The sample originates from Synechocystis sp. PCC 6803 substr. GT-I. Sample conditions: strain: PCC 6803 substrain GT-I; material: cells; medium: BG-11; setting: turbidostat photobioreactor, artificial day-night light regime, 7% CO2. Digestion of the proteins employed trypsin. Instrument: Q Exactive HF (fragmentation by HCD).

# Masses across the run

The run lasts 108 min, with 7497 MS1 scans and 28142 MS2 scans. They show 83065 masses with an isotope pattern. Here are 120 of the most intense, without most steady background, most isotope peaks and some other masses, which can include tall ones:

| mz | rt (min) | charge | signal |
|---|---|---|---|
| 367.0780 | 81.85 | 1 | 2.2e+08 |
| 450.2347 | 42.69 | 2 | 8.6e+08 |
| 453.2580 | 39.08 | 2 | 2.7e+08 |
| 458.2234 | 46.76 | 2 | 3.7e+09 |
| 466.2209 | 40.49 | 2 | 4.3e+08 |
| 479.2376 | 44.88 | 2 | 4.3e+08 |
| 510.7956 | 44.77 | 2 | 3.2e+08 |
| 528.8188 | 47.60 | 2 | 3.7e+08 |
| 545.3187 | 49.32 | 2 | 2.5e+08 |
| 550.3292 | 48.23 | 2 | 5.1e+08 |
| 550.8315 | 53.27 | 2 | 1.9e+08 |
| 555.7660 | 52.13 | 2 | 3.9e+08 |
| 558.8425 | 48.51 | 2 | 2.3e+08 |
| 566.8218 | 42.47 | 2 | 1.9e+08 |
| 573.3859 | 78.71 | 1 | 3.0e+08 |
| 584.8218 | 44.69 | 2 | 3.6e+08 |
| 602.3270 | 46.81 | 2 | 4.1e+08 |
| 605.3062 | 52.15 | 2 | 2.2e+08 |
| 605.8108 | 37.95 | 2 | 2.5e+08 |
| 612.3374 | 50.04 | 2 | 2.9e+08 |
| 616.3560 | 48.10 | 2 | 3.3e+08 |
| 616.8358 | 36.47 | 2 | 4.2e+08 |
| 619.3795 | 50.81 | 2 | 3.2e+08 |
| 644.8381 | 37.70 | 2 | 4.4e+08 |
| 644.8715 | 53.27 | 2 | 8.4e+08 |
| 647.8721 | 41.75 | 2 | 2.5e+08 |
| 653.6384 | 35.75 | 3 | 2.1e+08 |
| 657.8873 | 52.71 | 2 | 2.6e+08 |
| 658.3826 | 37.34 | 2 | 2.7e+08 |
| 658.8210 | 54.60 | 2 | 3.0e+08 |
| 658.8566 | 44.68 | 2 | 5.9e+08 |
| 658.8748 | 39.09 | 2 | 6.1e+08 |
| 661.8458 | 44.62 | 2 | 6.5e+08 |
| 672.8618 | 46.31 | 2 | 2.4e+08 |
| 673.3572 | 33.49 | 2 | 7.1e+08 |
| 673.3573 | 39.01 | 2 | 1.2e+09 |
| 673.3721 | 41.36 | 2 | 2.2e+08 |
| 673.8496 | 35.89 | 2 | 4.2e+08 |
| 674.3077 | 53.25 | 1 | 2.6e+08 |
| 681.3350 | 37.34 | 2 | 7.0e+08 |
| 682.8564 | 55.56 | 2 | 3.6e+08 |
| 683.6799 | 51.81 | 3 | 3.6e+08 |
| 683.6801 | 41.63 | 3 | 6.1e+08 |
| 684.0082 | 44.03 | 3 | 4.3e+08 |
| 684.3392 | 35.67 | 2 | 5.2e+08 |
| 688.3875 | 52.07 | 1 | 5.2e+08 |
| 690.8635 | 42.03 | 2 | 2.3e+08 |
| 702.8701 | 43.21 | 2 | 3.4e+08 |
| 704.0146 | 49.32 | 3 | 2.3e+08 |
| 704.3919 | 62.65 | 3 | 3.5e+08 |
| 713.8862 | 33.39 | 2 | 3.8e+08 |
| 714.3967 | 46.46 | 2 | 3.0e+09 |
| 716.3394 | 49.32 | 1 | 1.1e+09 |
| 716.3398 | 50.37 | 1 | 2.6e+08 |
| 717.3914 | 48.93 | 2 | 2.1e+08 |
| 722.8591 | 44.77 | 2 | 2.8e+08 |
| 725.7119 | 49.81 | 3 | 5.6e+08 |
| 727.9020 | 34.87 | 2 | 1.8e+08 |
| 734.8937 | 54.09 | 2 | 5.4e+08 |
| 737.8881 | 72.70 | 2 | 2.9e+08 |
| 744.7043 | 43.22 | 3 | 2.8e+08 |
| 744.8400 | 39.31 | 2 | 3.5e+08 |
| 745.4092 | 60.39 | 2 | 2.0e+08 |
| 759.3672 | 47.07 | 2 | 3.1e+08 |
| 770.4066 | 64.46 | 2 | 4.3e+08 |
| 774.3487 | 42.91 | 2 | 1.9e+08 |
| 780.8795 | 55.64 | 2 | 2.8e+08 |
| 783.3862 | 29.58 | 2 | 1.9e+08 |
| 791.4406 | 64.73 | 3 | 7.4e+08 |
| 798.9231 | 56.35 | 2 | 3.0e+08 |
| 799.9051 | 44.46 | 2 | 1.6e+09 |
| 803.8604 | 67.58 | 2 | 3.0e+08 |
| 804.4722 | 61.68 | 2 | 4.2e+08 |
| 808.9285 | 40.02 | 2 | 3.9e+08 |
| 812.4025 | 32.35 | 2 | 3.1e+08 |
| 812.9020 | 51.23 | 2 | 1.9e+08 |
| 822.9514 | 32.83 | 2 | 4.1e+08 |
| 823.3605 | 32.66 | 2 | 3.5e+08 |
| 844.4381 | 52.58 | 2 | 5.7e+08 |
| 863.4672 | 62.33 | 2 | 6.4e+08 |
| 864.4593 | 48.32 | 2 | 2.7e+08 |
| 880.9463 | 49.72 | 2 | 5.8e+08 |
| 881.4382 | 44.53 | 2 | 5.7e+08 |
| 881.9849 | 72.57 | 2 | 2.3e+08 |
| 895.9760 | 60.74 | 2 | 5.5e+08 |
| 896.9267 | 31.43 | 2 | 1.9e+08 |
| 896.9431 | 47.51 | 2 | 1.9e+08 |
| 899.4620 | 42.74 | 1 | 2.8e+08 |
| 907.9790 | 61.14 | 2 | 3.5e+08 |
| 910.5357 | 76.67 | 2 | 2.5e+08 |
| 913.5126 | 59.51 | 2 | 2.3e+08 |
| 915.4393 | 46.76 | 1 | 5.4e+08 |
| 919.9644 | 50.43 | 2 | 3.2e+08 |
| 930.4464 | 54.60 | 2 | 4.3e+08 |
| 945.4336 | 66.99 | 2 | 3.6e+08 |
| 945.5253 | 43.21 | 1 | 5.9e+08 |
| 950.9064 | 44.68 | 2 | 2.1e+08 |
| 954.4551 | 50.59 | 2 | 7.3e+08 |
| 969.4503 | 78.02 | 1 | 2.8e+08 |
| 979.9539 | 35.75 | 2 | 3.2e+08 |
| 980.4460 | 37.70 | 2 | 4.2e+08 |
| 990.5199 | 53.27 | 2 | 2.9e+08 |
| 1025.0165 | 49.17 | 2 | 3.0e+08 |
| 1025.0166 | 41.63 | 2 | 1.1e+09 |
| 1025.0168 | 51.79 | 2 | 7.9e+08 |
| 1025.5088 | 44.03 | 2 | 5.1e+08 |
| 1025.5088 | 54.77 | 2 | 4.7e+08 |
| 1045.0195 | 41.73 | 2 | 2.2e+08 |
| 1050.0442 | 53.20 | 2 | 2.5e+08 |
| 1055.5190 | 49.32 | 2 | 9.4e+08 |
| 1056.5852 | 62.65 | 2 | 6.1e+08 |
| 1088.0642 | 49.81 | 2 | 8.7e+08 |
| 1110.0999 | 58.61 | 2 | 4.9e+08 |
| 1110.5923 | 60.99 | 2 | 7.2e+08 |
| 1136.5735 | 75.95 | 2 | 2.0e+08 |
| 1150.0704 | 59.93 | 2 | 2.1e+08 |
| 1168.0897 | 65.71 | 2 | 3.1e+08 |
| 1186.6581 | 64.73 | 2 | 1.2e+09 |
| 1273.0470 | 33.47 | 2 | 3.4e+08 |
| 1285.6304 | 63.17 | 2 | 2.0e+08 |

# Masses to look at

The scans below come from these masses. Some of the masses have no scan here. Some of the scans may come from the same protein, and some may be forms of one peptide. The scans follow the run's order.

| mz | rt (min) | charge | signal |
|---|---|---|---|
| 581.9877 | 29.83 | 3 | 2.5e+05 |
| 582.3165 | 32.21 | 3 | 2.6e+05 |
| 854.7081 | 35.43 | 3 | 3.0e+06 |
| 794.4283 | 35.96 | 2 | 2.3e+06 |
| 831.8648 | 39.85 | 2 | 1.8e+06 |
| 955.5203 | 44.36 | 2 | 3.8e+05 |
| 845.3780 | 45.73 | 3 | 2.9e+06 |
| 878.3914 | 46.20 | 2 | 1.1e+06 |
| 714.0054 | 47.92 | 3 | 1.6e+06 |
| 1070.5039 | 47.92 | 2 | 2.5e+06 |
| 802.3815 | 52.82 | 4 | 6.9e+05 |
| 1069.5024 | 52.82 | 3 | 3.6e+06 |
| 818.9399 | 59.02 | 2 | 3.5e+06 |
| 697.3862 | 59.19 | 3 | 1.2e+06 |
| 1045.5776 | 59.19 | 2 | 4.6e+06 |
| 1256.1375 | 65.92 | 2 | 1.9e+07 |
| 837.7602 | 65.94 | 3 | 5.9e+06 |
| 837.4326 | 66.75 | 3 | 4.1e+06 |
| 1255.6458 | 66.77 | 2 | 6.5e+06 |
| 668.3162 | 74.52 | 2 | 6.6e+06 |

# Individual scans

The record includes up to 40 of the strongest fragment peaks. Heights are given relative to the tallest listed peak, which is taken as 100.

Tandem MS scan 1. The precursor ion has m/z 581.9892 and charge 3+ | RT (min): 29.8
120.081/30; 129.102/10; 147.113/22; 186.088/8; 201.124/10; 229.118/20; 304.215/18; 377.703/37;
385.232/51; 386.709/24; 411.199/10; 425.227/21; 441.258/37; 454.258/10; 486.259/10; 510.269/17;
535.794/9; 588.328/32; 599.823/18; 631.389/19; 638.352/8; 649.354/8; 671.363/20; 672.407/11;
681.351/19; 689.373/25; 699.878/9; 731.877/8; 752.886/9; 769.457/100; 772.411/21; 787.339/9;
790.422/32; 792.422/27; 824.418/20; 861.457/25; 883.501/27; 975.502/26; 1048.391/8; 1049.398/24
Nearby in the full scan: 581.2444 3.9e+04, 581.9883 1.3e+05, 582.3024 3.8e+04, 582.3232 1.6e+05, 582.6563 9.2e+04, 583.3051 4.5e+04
Interpretation: RVNAFTTANPNAQVIK
Reliability: very strong, 99%
Alternative assignments: -
What each peak is: 769.457: y7, 385.232: y7++, 441.258: b4, 588.328: b5, 790.422: b7, 120.081: b2-NH3++, 883.501: y8, 975.502: b9, 689.373: b6, 861.457: b8, 386.709: b7-H2O++, 147.113: y1, 772.411: b7-H2O, 671.363: b6-H2O, 510.269: int. PNAQV, 672.407: y6, 129.102: y1-H2O, 411.199: int. PNAQ, 186.088: int. NA

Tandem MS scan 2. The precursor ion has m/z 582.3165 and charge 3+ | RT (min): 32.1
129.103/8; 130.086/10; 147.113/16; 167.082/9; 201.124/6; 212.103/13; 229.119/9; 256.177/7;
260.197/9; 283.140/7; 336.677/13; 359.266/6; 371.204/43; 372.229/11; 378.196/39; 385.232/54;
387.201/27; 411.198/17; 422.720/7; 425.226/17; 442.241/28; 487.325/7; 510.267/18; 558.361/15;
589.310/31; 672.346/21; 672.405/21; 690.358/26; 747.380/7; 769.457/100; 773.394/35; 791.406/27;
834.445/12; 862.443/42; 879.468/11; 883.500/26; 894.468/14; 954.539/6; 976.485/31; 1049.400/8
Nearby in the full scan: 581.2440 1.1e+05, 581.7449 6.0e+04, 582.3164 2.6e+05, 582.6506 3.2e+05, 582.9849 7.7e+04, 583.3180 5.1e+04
Against scan 1, the neutral mass is about 0.98 Da heavier. Recurring here: that scan's y1, y6, y7, y7++ and y8. Moved by the same mass: that scan's b4 to 442.241, b5 to 589.310, b6 to 690.358, b7 to 791.406, b8 to 862.443.
Interpretation: RVN(+0.98)AFTTANPNAQVIK
Reliability: very strong, 99%
Alternative assignments: -
What each peak is: 769.457: y7, 385.232: y7++, 371.204: b3, 862.443: b8, 773.394: b7-H2O, 976.485: b9, 589.310: b5, 442.241: b4, 791.406: b7, 387.201: b7-H2O++, 883.500: y8, 690.358: b6, 672.405: y6, 672.346: b6-H2O, 510.267: int. PNAQV, 411.198: int. PNAQ, 147.113: y1, 558.361: y5, 212.103: int. NP, 336.677: b6-H2O++, 834.445: a8, 130.086: y1-NH3, 260.197: y2, 129.103: y1-H2O, 256.177: b2, 422.720: b8-H2O++, 283.140: int. ANP, 487.325: y4, 954.539: y9, 359.266: y3

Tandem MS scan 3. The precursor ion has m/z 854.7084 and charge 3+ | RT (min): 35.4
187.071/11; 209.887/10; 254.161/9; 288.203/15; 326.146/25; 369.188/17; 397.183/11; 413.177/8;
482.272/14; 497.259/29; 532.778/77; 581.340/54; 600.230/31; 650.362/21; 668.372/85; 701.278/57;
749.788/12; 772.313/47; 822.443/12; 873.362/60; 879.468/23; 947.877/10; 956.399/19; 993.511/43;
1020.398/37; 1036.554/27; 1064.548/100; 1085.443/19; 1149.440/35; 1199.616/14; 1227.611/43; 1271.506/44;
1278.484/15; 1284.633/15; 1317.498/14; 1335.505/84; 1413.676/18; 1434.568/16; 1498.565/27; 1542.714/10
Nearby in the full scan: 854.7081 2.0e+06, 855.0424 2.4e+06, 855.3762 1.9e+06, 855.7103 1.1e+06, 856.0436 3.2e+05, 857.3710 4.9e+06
Interpretation: unknown

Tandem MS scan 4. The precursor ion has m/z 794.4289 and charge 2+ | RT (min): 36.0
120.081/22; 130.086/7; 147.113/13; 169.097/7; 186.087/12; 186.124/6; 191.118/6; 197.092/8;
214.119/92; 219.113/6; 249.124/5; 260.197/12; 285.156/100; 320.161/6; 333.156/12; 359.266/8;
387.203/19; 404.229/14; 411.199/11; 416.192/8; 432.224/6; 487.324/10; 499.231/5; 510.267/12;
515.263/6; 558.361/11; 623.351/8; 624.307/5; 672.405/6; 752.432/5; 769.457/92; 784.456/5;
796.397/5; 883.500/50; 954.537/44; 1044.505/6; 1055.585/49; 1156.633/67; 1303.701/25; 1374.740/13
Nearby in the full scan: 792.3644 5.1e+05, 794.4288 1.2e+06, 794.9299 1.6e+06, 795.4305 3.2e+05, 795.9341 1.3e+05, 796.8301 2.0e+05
Against scan 1, this peptide measures about 156.10 Da lighter. Shared peaks include that scan's y1, y6, y7 and y8. Moved by the same mass: that scan's b4 to 285.156 (b3 here), b5 to 432.224 (b4 here).
Interpretation: VNAFTTANPNAQVIK
Reliability: very strong, 99%
Alternative assignments: -
What each peak is: 285.156: b3, 214.119: b2, 769.457: y7, 1156.633: y11, 883.500: y8, 1055.585: y10, 954.537: y9, 1303.701: y12, 120.081: F immonium, 404.229: a4, 1374.740: y13, 147.113: y1, 333.156: int. NAF, 510.267: int. PNAQV, 260.197: y2, 186.087: int. NA, 558.361: y5, 411.199: int. PNAQ, 487.324: y4, 197.092: b2-NH3, 623.351: int. PNAQVI, 359.266: y3, 130.086: y1-NH3, 432.224: b4, 219.113: int. AF, 191.118: int. AF-CO, 186.124: a2, 320.161: int. AFT, 672.405: y6, 515.263: b5-H2O, 249.124: int. FT, 752.432: y7-NH3

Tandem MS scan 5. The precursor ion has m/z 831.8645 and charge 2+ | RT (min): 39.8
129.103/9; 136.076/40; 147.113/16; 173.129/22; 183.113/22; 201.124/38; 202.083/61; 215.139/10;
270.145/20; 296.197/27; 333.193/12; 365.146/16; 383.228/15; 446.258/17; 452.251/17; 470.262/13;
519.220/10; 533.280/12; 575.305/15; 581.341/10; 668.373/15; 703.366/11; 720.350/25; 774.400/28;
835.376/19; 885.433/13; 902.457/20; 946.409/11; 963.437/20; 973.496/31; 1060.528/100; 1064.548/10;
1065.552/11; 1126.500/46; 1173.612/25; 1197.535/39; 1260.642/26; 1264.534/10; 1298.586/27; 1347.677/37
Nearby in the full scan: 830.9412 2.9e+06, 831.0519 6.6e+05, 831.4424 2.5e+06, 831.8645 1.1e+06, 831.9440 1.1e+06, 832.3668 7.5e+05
Interpretation: SNYTAYQDC(+57.02)NLWK
Reliability: very strong, 99%
Alternative assignments: -
What each peak is: 202.083: b2, 1126.500: y8, 136.076: Y immonium, 1197.535: y9, 1298.586: y10, 720.350: y5, 963.437: y7, 835.376: y6, 147.113: y1, 365.146: b3, 333.193: y2, 946.409: y7-NH3, 519.220: b5-H2O, 129.103: y1-H2O
Likely co-fragmented peptide: VTLSSISAQAQEGELK (2+, m/z 830.94): 201.124: b2, 446.258: y4, 575.305: y5, 703.366: y6, 774.400: y7, 902.457: y8, 973.496: y9, 1060.528: y10, 1173.612: y11, 1260.642: y12, 1347.677: y13

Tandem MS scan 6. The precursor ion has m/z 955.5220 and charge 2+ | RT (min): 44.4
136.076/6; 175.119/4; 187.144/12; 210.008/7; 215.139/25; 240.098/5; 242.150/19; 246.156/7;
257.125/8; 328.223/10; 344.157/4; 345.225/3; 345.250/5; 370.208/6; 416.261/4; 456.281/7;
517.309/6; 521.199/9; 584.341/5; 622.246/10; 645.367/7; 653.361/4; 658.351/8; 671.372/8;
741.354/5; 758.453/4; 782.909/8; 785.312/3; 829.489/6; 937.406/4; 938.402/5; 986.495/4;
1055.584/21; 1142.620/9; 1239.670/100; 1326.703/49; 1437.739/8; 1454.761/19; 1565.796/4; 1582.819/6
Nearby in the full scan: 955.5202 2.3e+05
Interpretation: TLLQQSPSPEALQTAVAR
Reliability: very strong, 99%
Alternative assignments: -
What each peak is: 1239.670: y12, 1326.703: y13, 215.139: b2, 1055.584: y10, 1454.761: y14, 242.150: int. LQ, 187.144: a2, 328.223: b3, 1142.620: y11, 257.125: int. QQ, 782.909: y15-H2O++, 1437.739: y14-NH3, 671.372: b6, 246.156: y2, 456.281: b4, 645.367: y6, 829.489: y8, 370.208: int. LQQ, 517.309: y5, 1582.819: y15, 584.341: b5, 344.157: int. QQS, 416.261: y4, 175.119: y1, 653.361: b6-H2O, 758.453: y7, 345.225: y3

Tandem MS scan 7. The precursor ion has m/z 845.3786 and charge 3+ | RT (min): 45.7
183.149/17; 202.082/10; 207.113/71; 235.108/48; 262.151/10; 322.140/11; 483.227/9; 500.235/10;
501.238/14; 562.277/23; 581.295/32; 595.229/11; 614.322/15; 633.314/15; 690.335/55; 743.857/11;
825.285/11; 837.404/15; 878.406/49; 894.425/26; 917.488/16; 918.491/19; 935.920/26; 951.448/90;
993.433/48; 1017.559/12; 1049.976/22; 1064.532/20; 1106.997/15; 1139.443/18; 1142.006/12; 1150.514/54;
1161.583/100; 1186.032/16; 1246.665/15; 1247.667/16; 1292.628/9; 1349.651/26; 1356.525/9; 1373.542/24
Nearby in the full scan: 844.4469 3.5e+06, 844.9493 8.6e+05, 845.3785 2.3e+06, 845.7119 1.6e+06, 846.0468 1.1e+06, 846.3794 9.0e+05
Interpretation: YASNLDDGPDHGMPLGGFGAGC(+57.02)IGR
Reliability: very strong, 99%
Alternative assignments: -
What each peak is: 1161.583: y12, 951.448: y10, 207.113: a2, 690.335: y7, 1150.514: y23++, 878.406: y18++, 235.108: b2, 993.433: y20++, 581.295: y12++, 1349.651: y14, 935.920: y19++, 894.425: y9, 1373.542: b13, 562.277: y5, 1049.976: y21++, 1064.532: y11, 1186.032: y24++, 837.404: y8, 633.314: y6, 1106.997: y22++, 1142.006: y23-NH3++, 743.857: y15++, 322.140: b3, 202.082: int. SN, 1356.525: b13-NH3, 1292.628: y13

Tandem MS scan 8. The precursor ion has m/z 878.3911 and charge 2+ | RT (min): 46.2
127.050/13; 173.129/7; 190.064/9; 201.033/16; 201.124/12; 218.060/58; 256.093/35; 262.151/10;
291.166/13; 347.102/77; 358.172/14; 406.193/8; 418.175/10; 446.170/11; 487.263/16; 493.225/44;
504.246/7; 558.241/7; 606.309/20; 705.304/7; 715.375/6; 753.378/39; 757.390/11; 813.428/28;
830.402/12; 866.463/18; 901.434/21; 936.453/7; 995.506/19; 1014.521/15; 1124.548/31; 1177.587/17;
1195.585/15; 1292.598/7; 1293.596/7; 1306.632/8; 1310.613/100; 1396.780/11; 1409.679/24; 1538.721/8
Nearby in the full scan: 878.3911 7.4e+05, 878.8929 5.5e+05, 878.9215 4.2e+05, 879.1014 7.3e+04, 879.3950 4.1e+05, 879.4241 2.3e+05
Interpretation: GC(+57.02)EVN(+0.98)AEEIFISDGSK
Reliability: very strong, 99%
Alternative assignments: -
What each peak is: 1310.613: y12, 347.102: b3, 218.060: b2, 493.225: y5, 753.378: y7, 1124.548: y10, 1409.679: y13, 606.309: y6, 995.506: y9, 866.463: y8, 1195.585: y11, 291.166: y3, 201.124: int. IS, 446.170: b4, 418.175: a4, 190.064: a2, 406.193: y4, 1538.721: y14, 1293.596: y12-NH3, 1292.598: y12-H2O, 173.129: int. IS-CO

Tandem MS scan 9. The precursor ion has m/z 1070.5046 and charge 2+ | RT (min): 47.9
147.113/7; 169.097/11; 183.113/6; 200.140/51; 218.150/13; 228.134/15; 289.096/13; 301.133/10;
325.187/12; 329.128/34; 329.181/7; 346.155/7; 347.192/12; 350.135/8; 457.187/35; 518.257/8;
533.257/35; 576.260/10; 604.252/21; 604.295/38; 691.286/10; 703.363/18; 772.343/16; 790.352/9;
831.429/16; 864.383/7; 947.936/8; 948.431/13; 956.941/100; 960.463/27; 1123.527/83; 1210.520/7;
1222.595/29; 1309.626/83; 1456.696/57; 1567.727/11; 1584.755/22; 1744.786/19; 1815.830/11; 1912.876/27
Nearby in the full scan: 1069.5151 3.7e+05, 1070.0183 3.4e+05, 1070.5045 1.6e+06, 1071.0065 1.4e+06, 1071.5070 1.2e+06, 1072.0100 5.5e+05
Interpretation: NLPAC(+57.02)QFSVYEQVAGEEAK
Reliability: very strong, 99%
Alternative assignments: -
What each peak is: 956.941: y17++, 1123.527: y10, 1309.626: y12, 1456.696: y13, 200.140: a2, 604.295: y6, 533.257: y5, 457.187: int. PAC(+57.02)Q, 329.128: int. PAC(+57.02), 1222.595: y11, 960.463: y9, 1912.876: y17, 1584.755: y14, 604.252: int. PAC(+57.02)QF, 1744.786: y15, 703.363: y7, 831.429: y8, 228.134: b2, 289.096: int. C(+57.02)Q, 218.150: y2, 948.431: y17-NH3++, 347.192: y3, 325.187: b3, 1815.830: y16, 1567.727: y14-NH3, 169.097: int. PA, 691.286: int. PAC(+57.02)QFS, 947.936: y17-H2O++, 147.113: y1, 329.181: y3-H2O, 864.383: y15-NH3++

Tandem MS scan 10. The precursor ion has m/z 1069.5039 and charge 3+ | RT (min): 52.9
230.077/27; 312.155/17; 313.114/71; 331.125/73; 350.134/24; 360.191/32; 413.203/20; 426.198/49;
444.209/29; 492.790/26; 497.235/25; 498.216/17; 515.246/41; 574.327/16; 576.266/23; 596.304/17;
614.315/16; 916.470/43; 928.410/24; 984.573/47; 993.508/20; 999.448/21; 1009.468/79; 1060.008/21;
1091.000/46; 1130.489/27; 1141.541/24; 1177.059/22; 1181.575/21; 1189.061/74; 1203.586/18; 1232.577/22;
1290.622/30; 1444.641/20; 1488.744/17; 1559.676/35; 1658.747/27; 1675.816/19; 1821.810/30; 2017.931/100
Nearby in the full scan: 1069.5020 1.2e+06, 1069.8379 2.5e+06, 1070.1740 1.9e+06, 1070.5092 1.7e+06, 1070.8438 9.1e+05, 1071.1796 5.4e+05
Interpretation: DNTIAVTDPVYPVYVDTNVMAGHTGDANEK
Reliability: very strong, 99%
Alternative assignments: -
What each peak is: 2017.931: y19, 1009.468: y19++, 1189.061: y22++, 331.125: b3, 313.114: b3-H2O, 426.198: b4-H2O, 1091.000: y20++, 515.246: b5, 1559.676: y15, 360.191: int. PVY, 1821.810: y17, 444.209: b4, 1658.747: y16, 1130.489: y11, 230.077: b2, 497.235: b5-H2O, 928.410: y9, 576.266: y5, 999.448: y10, 1444.641: y14, 413.203: int. VTDP, 312.155: int. DPV, 596.304: b6-H2O, 498.216: b5-NH3, 614.315: b6

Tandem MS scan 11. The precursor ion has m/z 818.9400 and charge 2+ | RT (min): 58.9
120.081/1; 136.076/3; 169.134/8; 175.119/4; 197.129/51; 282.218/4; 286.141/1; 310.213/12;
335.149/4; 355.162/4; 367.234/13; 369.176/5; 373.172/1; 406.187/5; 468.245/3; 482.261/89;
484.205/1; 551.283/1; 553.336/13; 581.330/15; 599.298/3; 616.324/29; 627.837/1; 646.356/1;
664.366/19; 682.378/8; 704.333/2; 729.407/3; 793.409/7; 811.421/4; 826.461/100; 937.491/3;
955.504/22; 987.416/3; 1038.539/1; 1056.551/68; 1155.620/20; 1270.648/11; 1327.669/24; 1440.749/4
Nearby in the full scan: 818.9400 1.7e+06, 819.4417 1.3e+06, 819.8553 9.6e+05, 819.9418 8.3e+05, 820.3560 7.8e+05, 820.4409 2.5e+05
Interpretation: (+26.02)-LGIGDVTEPLPLAC(+57.02)R
Reliability: strong, 90%
Alternative assignments: -
What each peak is: 826.461: y7, 482.261: b5, 1056.551: y9, 197.129: b2, 616.324: y5, 1327.669: y12, 955.504: y8, 1155.620: y10, 664.366: b7-H2O, 581.330: b6, 553.336: a6, 367.234: b4, 310.213: b3, 1270.648: y11, 169.134: a2, 682.378: b7, 793.409: b8-H2O, 406.187: y3, 335.149: y2, 282.218: a3, 175.119: y1, 1440.749: y13, 811.421: b8, 599.298: y5-NH3, 729.407: y6, 937.491: y8-H2O, 286.141: int. IGD, 1038.539: y9-H2O, 373.172: int. GDVT

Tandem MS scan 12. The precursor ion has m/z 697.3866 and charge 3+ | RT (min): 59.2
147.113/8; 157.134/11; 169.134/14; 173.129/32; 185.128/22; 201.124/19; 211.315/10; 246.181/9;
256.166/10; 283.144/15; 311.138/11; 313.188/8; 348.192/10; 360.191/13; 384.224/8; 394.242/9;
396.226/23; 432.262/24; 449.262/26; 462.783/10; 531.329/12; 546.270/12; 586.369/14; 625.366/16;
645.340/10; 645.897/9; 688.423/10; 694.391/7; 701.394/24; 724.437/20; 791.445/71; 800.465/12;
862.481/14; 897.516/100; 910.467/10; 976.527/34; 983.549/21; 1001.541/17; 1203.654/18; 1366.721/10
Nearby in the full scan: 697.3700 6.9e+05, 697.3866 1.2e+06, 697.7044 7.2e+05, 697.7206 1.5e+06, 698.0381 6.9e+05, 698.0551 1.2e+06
Interpretation: LAAAGLQVYGGINAPYVWVK
Reliability: very strong, 99%
Alternative assignments: -
What each peak is: 791.445: y6, 976.527: y8, 432.262: y3, 396.226: y6++, 185.128: b2, 724.437: b8, 1203.654: y11, 1001.541: b11, 625.366: b7, 862.481: y7, 360.191: int. PYV, 546.270: int. PYVW, 531.329: y4, 157.134: a2, 1366.721: y12, 645.340: int. PYVWV, 256.166: b3, 246.181: y2, 384.224: b5, 147.113: y1, 313.188: int. AAGL, 694.391: y5
Likely co-fragmented peptide: TVFVSSSMGPSIPVDINALR (3+, m/z 697.37): 201.124: b2, 348.192: b3, 586.369: y5, 701.394: y6, 800.465: y7, 897.516: y8

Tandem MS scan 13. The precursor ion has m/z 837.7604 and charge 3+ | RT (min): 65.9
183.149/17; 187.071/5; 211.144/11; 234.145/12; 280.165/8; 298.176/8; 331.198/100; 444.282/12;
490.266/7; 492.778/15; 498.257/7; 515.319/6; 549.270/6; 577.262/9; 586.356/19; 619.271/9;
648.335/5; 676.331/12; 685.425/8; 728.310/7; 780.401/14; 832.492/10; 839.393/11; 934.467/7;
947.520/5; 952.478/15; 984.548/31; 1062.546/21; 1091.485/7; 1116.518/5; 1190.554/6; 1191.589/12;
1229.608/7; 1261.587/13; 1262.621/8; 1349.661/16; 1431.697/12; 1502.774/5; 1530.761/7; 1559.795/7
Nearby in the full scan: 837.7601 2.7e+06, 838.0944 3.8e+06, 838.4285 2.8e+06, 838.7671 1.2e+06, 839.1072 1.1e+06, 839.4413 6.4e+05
Interpretation: GEYGGLVYLPISAEN(+0.98)DFVAAIPSK
Reliability: very strong, 99%
Alternative assignments: -
What each peak is: 331.198: y3, 1062.546: y10, 586.356: y6, 183.149: int. LP-CO, 1349.661: y13, 952.478: b9, 780.401: y15++, 1191.589: y11, 444.282: y4, 234.145: y2, 676.331: b7, 839.393: b8, 211.144: int. LP, 832.492: y8, 577.262: b6, 685.425: y7, 298.176: int. PIS, 1262.621: y12, 280.165: int. PIS-H2O, 498.257: int. PISAE, 934.467: b9-H2O, 1559.795: y15, 515.319: y5, 549.270: a6, 187.071: b2, 648.335: a7, 947.520: y9

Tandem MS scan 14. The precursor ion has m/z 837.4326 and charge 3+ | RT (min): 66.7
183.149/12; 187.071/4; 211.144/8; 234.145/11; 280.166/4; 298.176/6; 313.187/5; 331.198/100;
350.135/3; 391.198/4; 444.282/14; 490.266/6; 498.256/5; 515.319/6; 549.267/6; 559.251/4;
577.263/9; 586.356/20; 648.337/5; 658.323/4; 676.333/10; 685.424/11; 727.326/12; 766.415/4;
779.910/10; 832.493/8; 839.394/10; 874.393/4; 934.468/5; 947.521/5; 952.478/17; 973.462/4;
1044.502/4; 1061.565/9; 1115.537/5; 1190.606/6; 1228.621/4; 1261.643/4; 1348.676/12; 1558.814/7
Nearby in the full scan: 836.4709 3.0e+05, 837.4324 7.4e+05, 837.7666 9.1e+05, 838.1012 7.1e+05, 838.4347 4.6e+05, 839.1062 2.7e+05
Compared with scan 13, the neutral mass is about 0.98 Da lighter. The peaks in common include scan 13's y2, y3, y4, y5, y6, y7, y8 and y9. Moved by the same mass: scan 13's y10 to 1061.565, y11 to 1190.606, y12 to 1261.643, y13 to 1348.676, y15 to 1558.814.
Interpretation: GEYGGLVYLPISAENDFVAAIPSK
Reliability: very strong, 99%
Alternative assignments: -
What each peak is: 331.198: y3, 586.356: y6, 952.478: b9, 444.282: y4, 183.149: int. LP-CO, 1348.676: y13, 685.424: y7, 234.145: y2, 839.394: b8, 779.910: y15++, 676.333: b7, 577.263: b6, 1061.565: y10, 832.493: y8, 211.144: int. LP, 1558.814: y15, 515.319: y5, 298.176: int. PIS, 1190.606: y11, 549.267: a6, 947.521: y9, 934.468: b9-H2O, 648.337: a7, 313.187: y3-H2O, 498.256: int. PISAE, 280.166: int. PIS-H2O, 559.251: b6-H2O, 187.071: b2, 1261.643: y12, 391.198: int. YGGL, 658.323: b7-H2O, 350.135: b3

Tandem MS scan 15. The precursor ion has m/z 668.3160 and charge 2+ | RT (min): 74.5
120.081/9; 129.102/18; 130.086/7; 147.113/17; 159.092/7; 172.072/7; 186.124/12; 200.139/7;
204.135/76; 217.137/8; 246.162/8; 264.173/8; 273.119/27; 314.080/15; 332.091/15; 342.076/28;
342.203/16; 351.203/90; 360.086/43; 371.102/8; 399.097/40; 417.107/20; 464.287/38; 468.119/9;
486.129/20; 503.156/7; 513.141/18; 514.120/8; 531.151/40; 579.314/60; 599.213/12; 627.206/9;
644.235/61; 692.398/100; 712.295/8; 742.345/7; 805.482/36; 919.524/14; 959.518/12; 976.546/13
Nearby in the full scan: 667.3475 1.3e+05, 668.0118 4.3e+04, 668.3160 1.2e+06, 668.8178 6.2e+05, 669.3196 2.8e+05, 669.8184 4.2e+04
Interpretation: C(+39.99)DTGNILDIFGK
Reliability: moderate, 70%
Alternative assignments: -
What each peak is: 692.398: y6, 351.203: y3, 204.135: y2, 644.235: b6, 579.314: y5, 360.086: b3, 531.151: b5, 399.097: b4-H2O, 464.287: y4, 805.482: y7, 342.076: b3-H2O, 273.119: int. TGN, 417.107: b4, 129.102: y1-H2O, 513.141: b5-H2O, 147.113: y1, 342.203: int. ILD, 332.091: a3, 919.524: y8, 976.546: y9, 186.124: y2-H2O, 959.518: y9-NH3, 627.206: b6-NH3, 120.081: F immonium, 514.120: b5-NH3, 172.072: int. GN, 130.086: y1-NH3, 503.156: a5

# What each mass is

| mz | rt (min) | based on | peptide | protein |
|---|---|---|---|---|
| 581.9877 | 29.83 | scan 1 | RVNAFTTANPNAQVIK | dapL |
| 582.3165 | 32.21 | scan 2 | RVN(+0.98)AFTTANPNAQVIK | dapL |
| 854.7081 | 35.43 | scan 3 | no label | - |
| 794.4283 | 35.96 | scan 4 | VNAFTTANPNAQVIK | dapL |
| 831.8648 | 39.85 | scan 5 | SNYTAYQDC(+57.02)NLWK | Sll1775 protein (P73619) |
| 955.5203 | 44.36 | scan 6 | TLLQQSPSPEALQTAVAR | mltA |
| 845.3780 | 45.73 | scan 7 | YASNLDDGPDHGMPLGGFGAGC(+57.02)IGR | Sll1775 protein (P73619) |
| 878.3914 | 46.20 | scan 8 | GC(+57.02)EVN(+0.98)AEEIFISDGSK | dapL |
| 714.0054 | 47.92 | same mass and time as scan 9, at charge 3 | NLPAC(+57.02)QFSVYEQVAGEEAK | Sll1775 protein (P73619) |
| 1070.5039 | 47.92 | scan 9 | NLPAC(+57.02)QFSVYEQVAGEEAK | Sll1775 protein (P73619) |
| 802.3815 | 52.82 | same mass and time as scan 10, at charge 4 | DNTIAVTDPVYPVYVDTNVMAGHTGDANEK | dapL |
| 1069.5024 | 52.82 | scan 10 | DNTIAVTDPVYPVYVDTNVMAGHTGDANEK | dapL |
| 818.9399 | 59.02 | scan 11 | (+26.02)-LGIGDVTEPLPLAC(+57.02)R | dapL |
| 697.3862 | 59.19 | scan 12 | LAAAGLQVYGGINAPYVWVK | dapL |
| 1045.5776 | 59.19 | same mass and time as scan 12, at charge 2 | LAAAGLQVYGGINAPYVWVK | dapL |
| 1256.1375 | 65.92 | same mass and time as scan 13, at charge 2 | GEYGGLVYLPISAEN(+0.98)DFVAAIPSK | dapL |
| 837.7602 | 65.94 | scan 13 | GEYGGLVYLPISAEN(+0.98)DFVAAIPSK | dapL |
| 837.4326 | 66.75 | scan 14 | GEYGGLVYLPISAENDFVAAIPSK | dapL |
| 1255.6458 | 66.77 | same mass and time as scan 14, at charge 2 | GEYGGLVYLPISAENDFVAAIPSK | dapL |
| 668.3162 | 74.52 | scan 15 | C(+39.99)DTGNILDIFGK (uncertain) | dapL, if the peptide is right |

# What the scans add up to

- Scans 1, 2, 4, 8, 10, 11, 12, 13 and 14: 7 peptides of LL-diaminopimelate aminotransferase (dapL, Q55828). These scans cover residues 23-53, 94-109, 122-175 and 332-351 of its 412 residues. Scan 15 may belong here too.
- Scans 5, 7 and 9: 3 peptides of Sll1775 protein (sll1775, P73619). These scans cover residues 31-55, 75-93 and 503-515 of its 817 residues.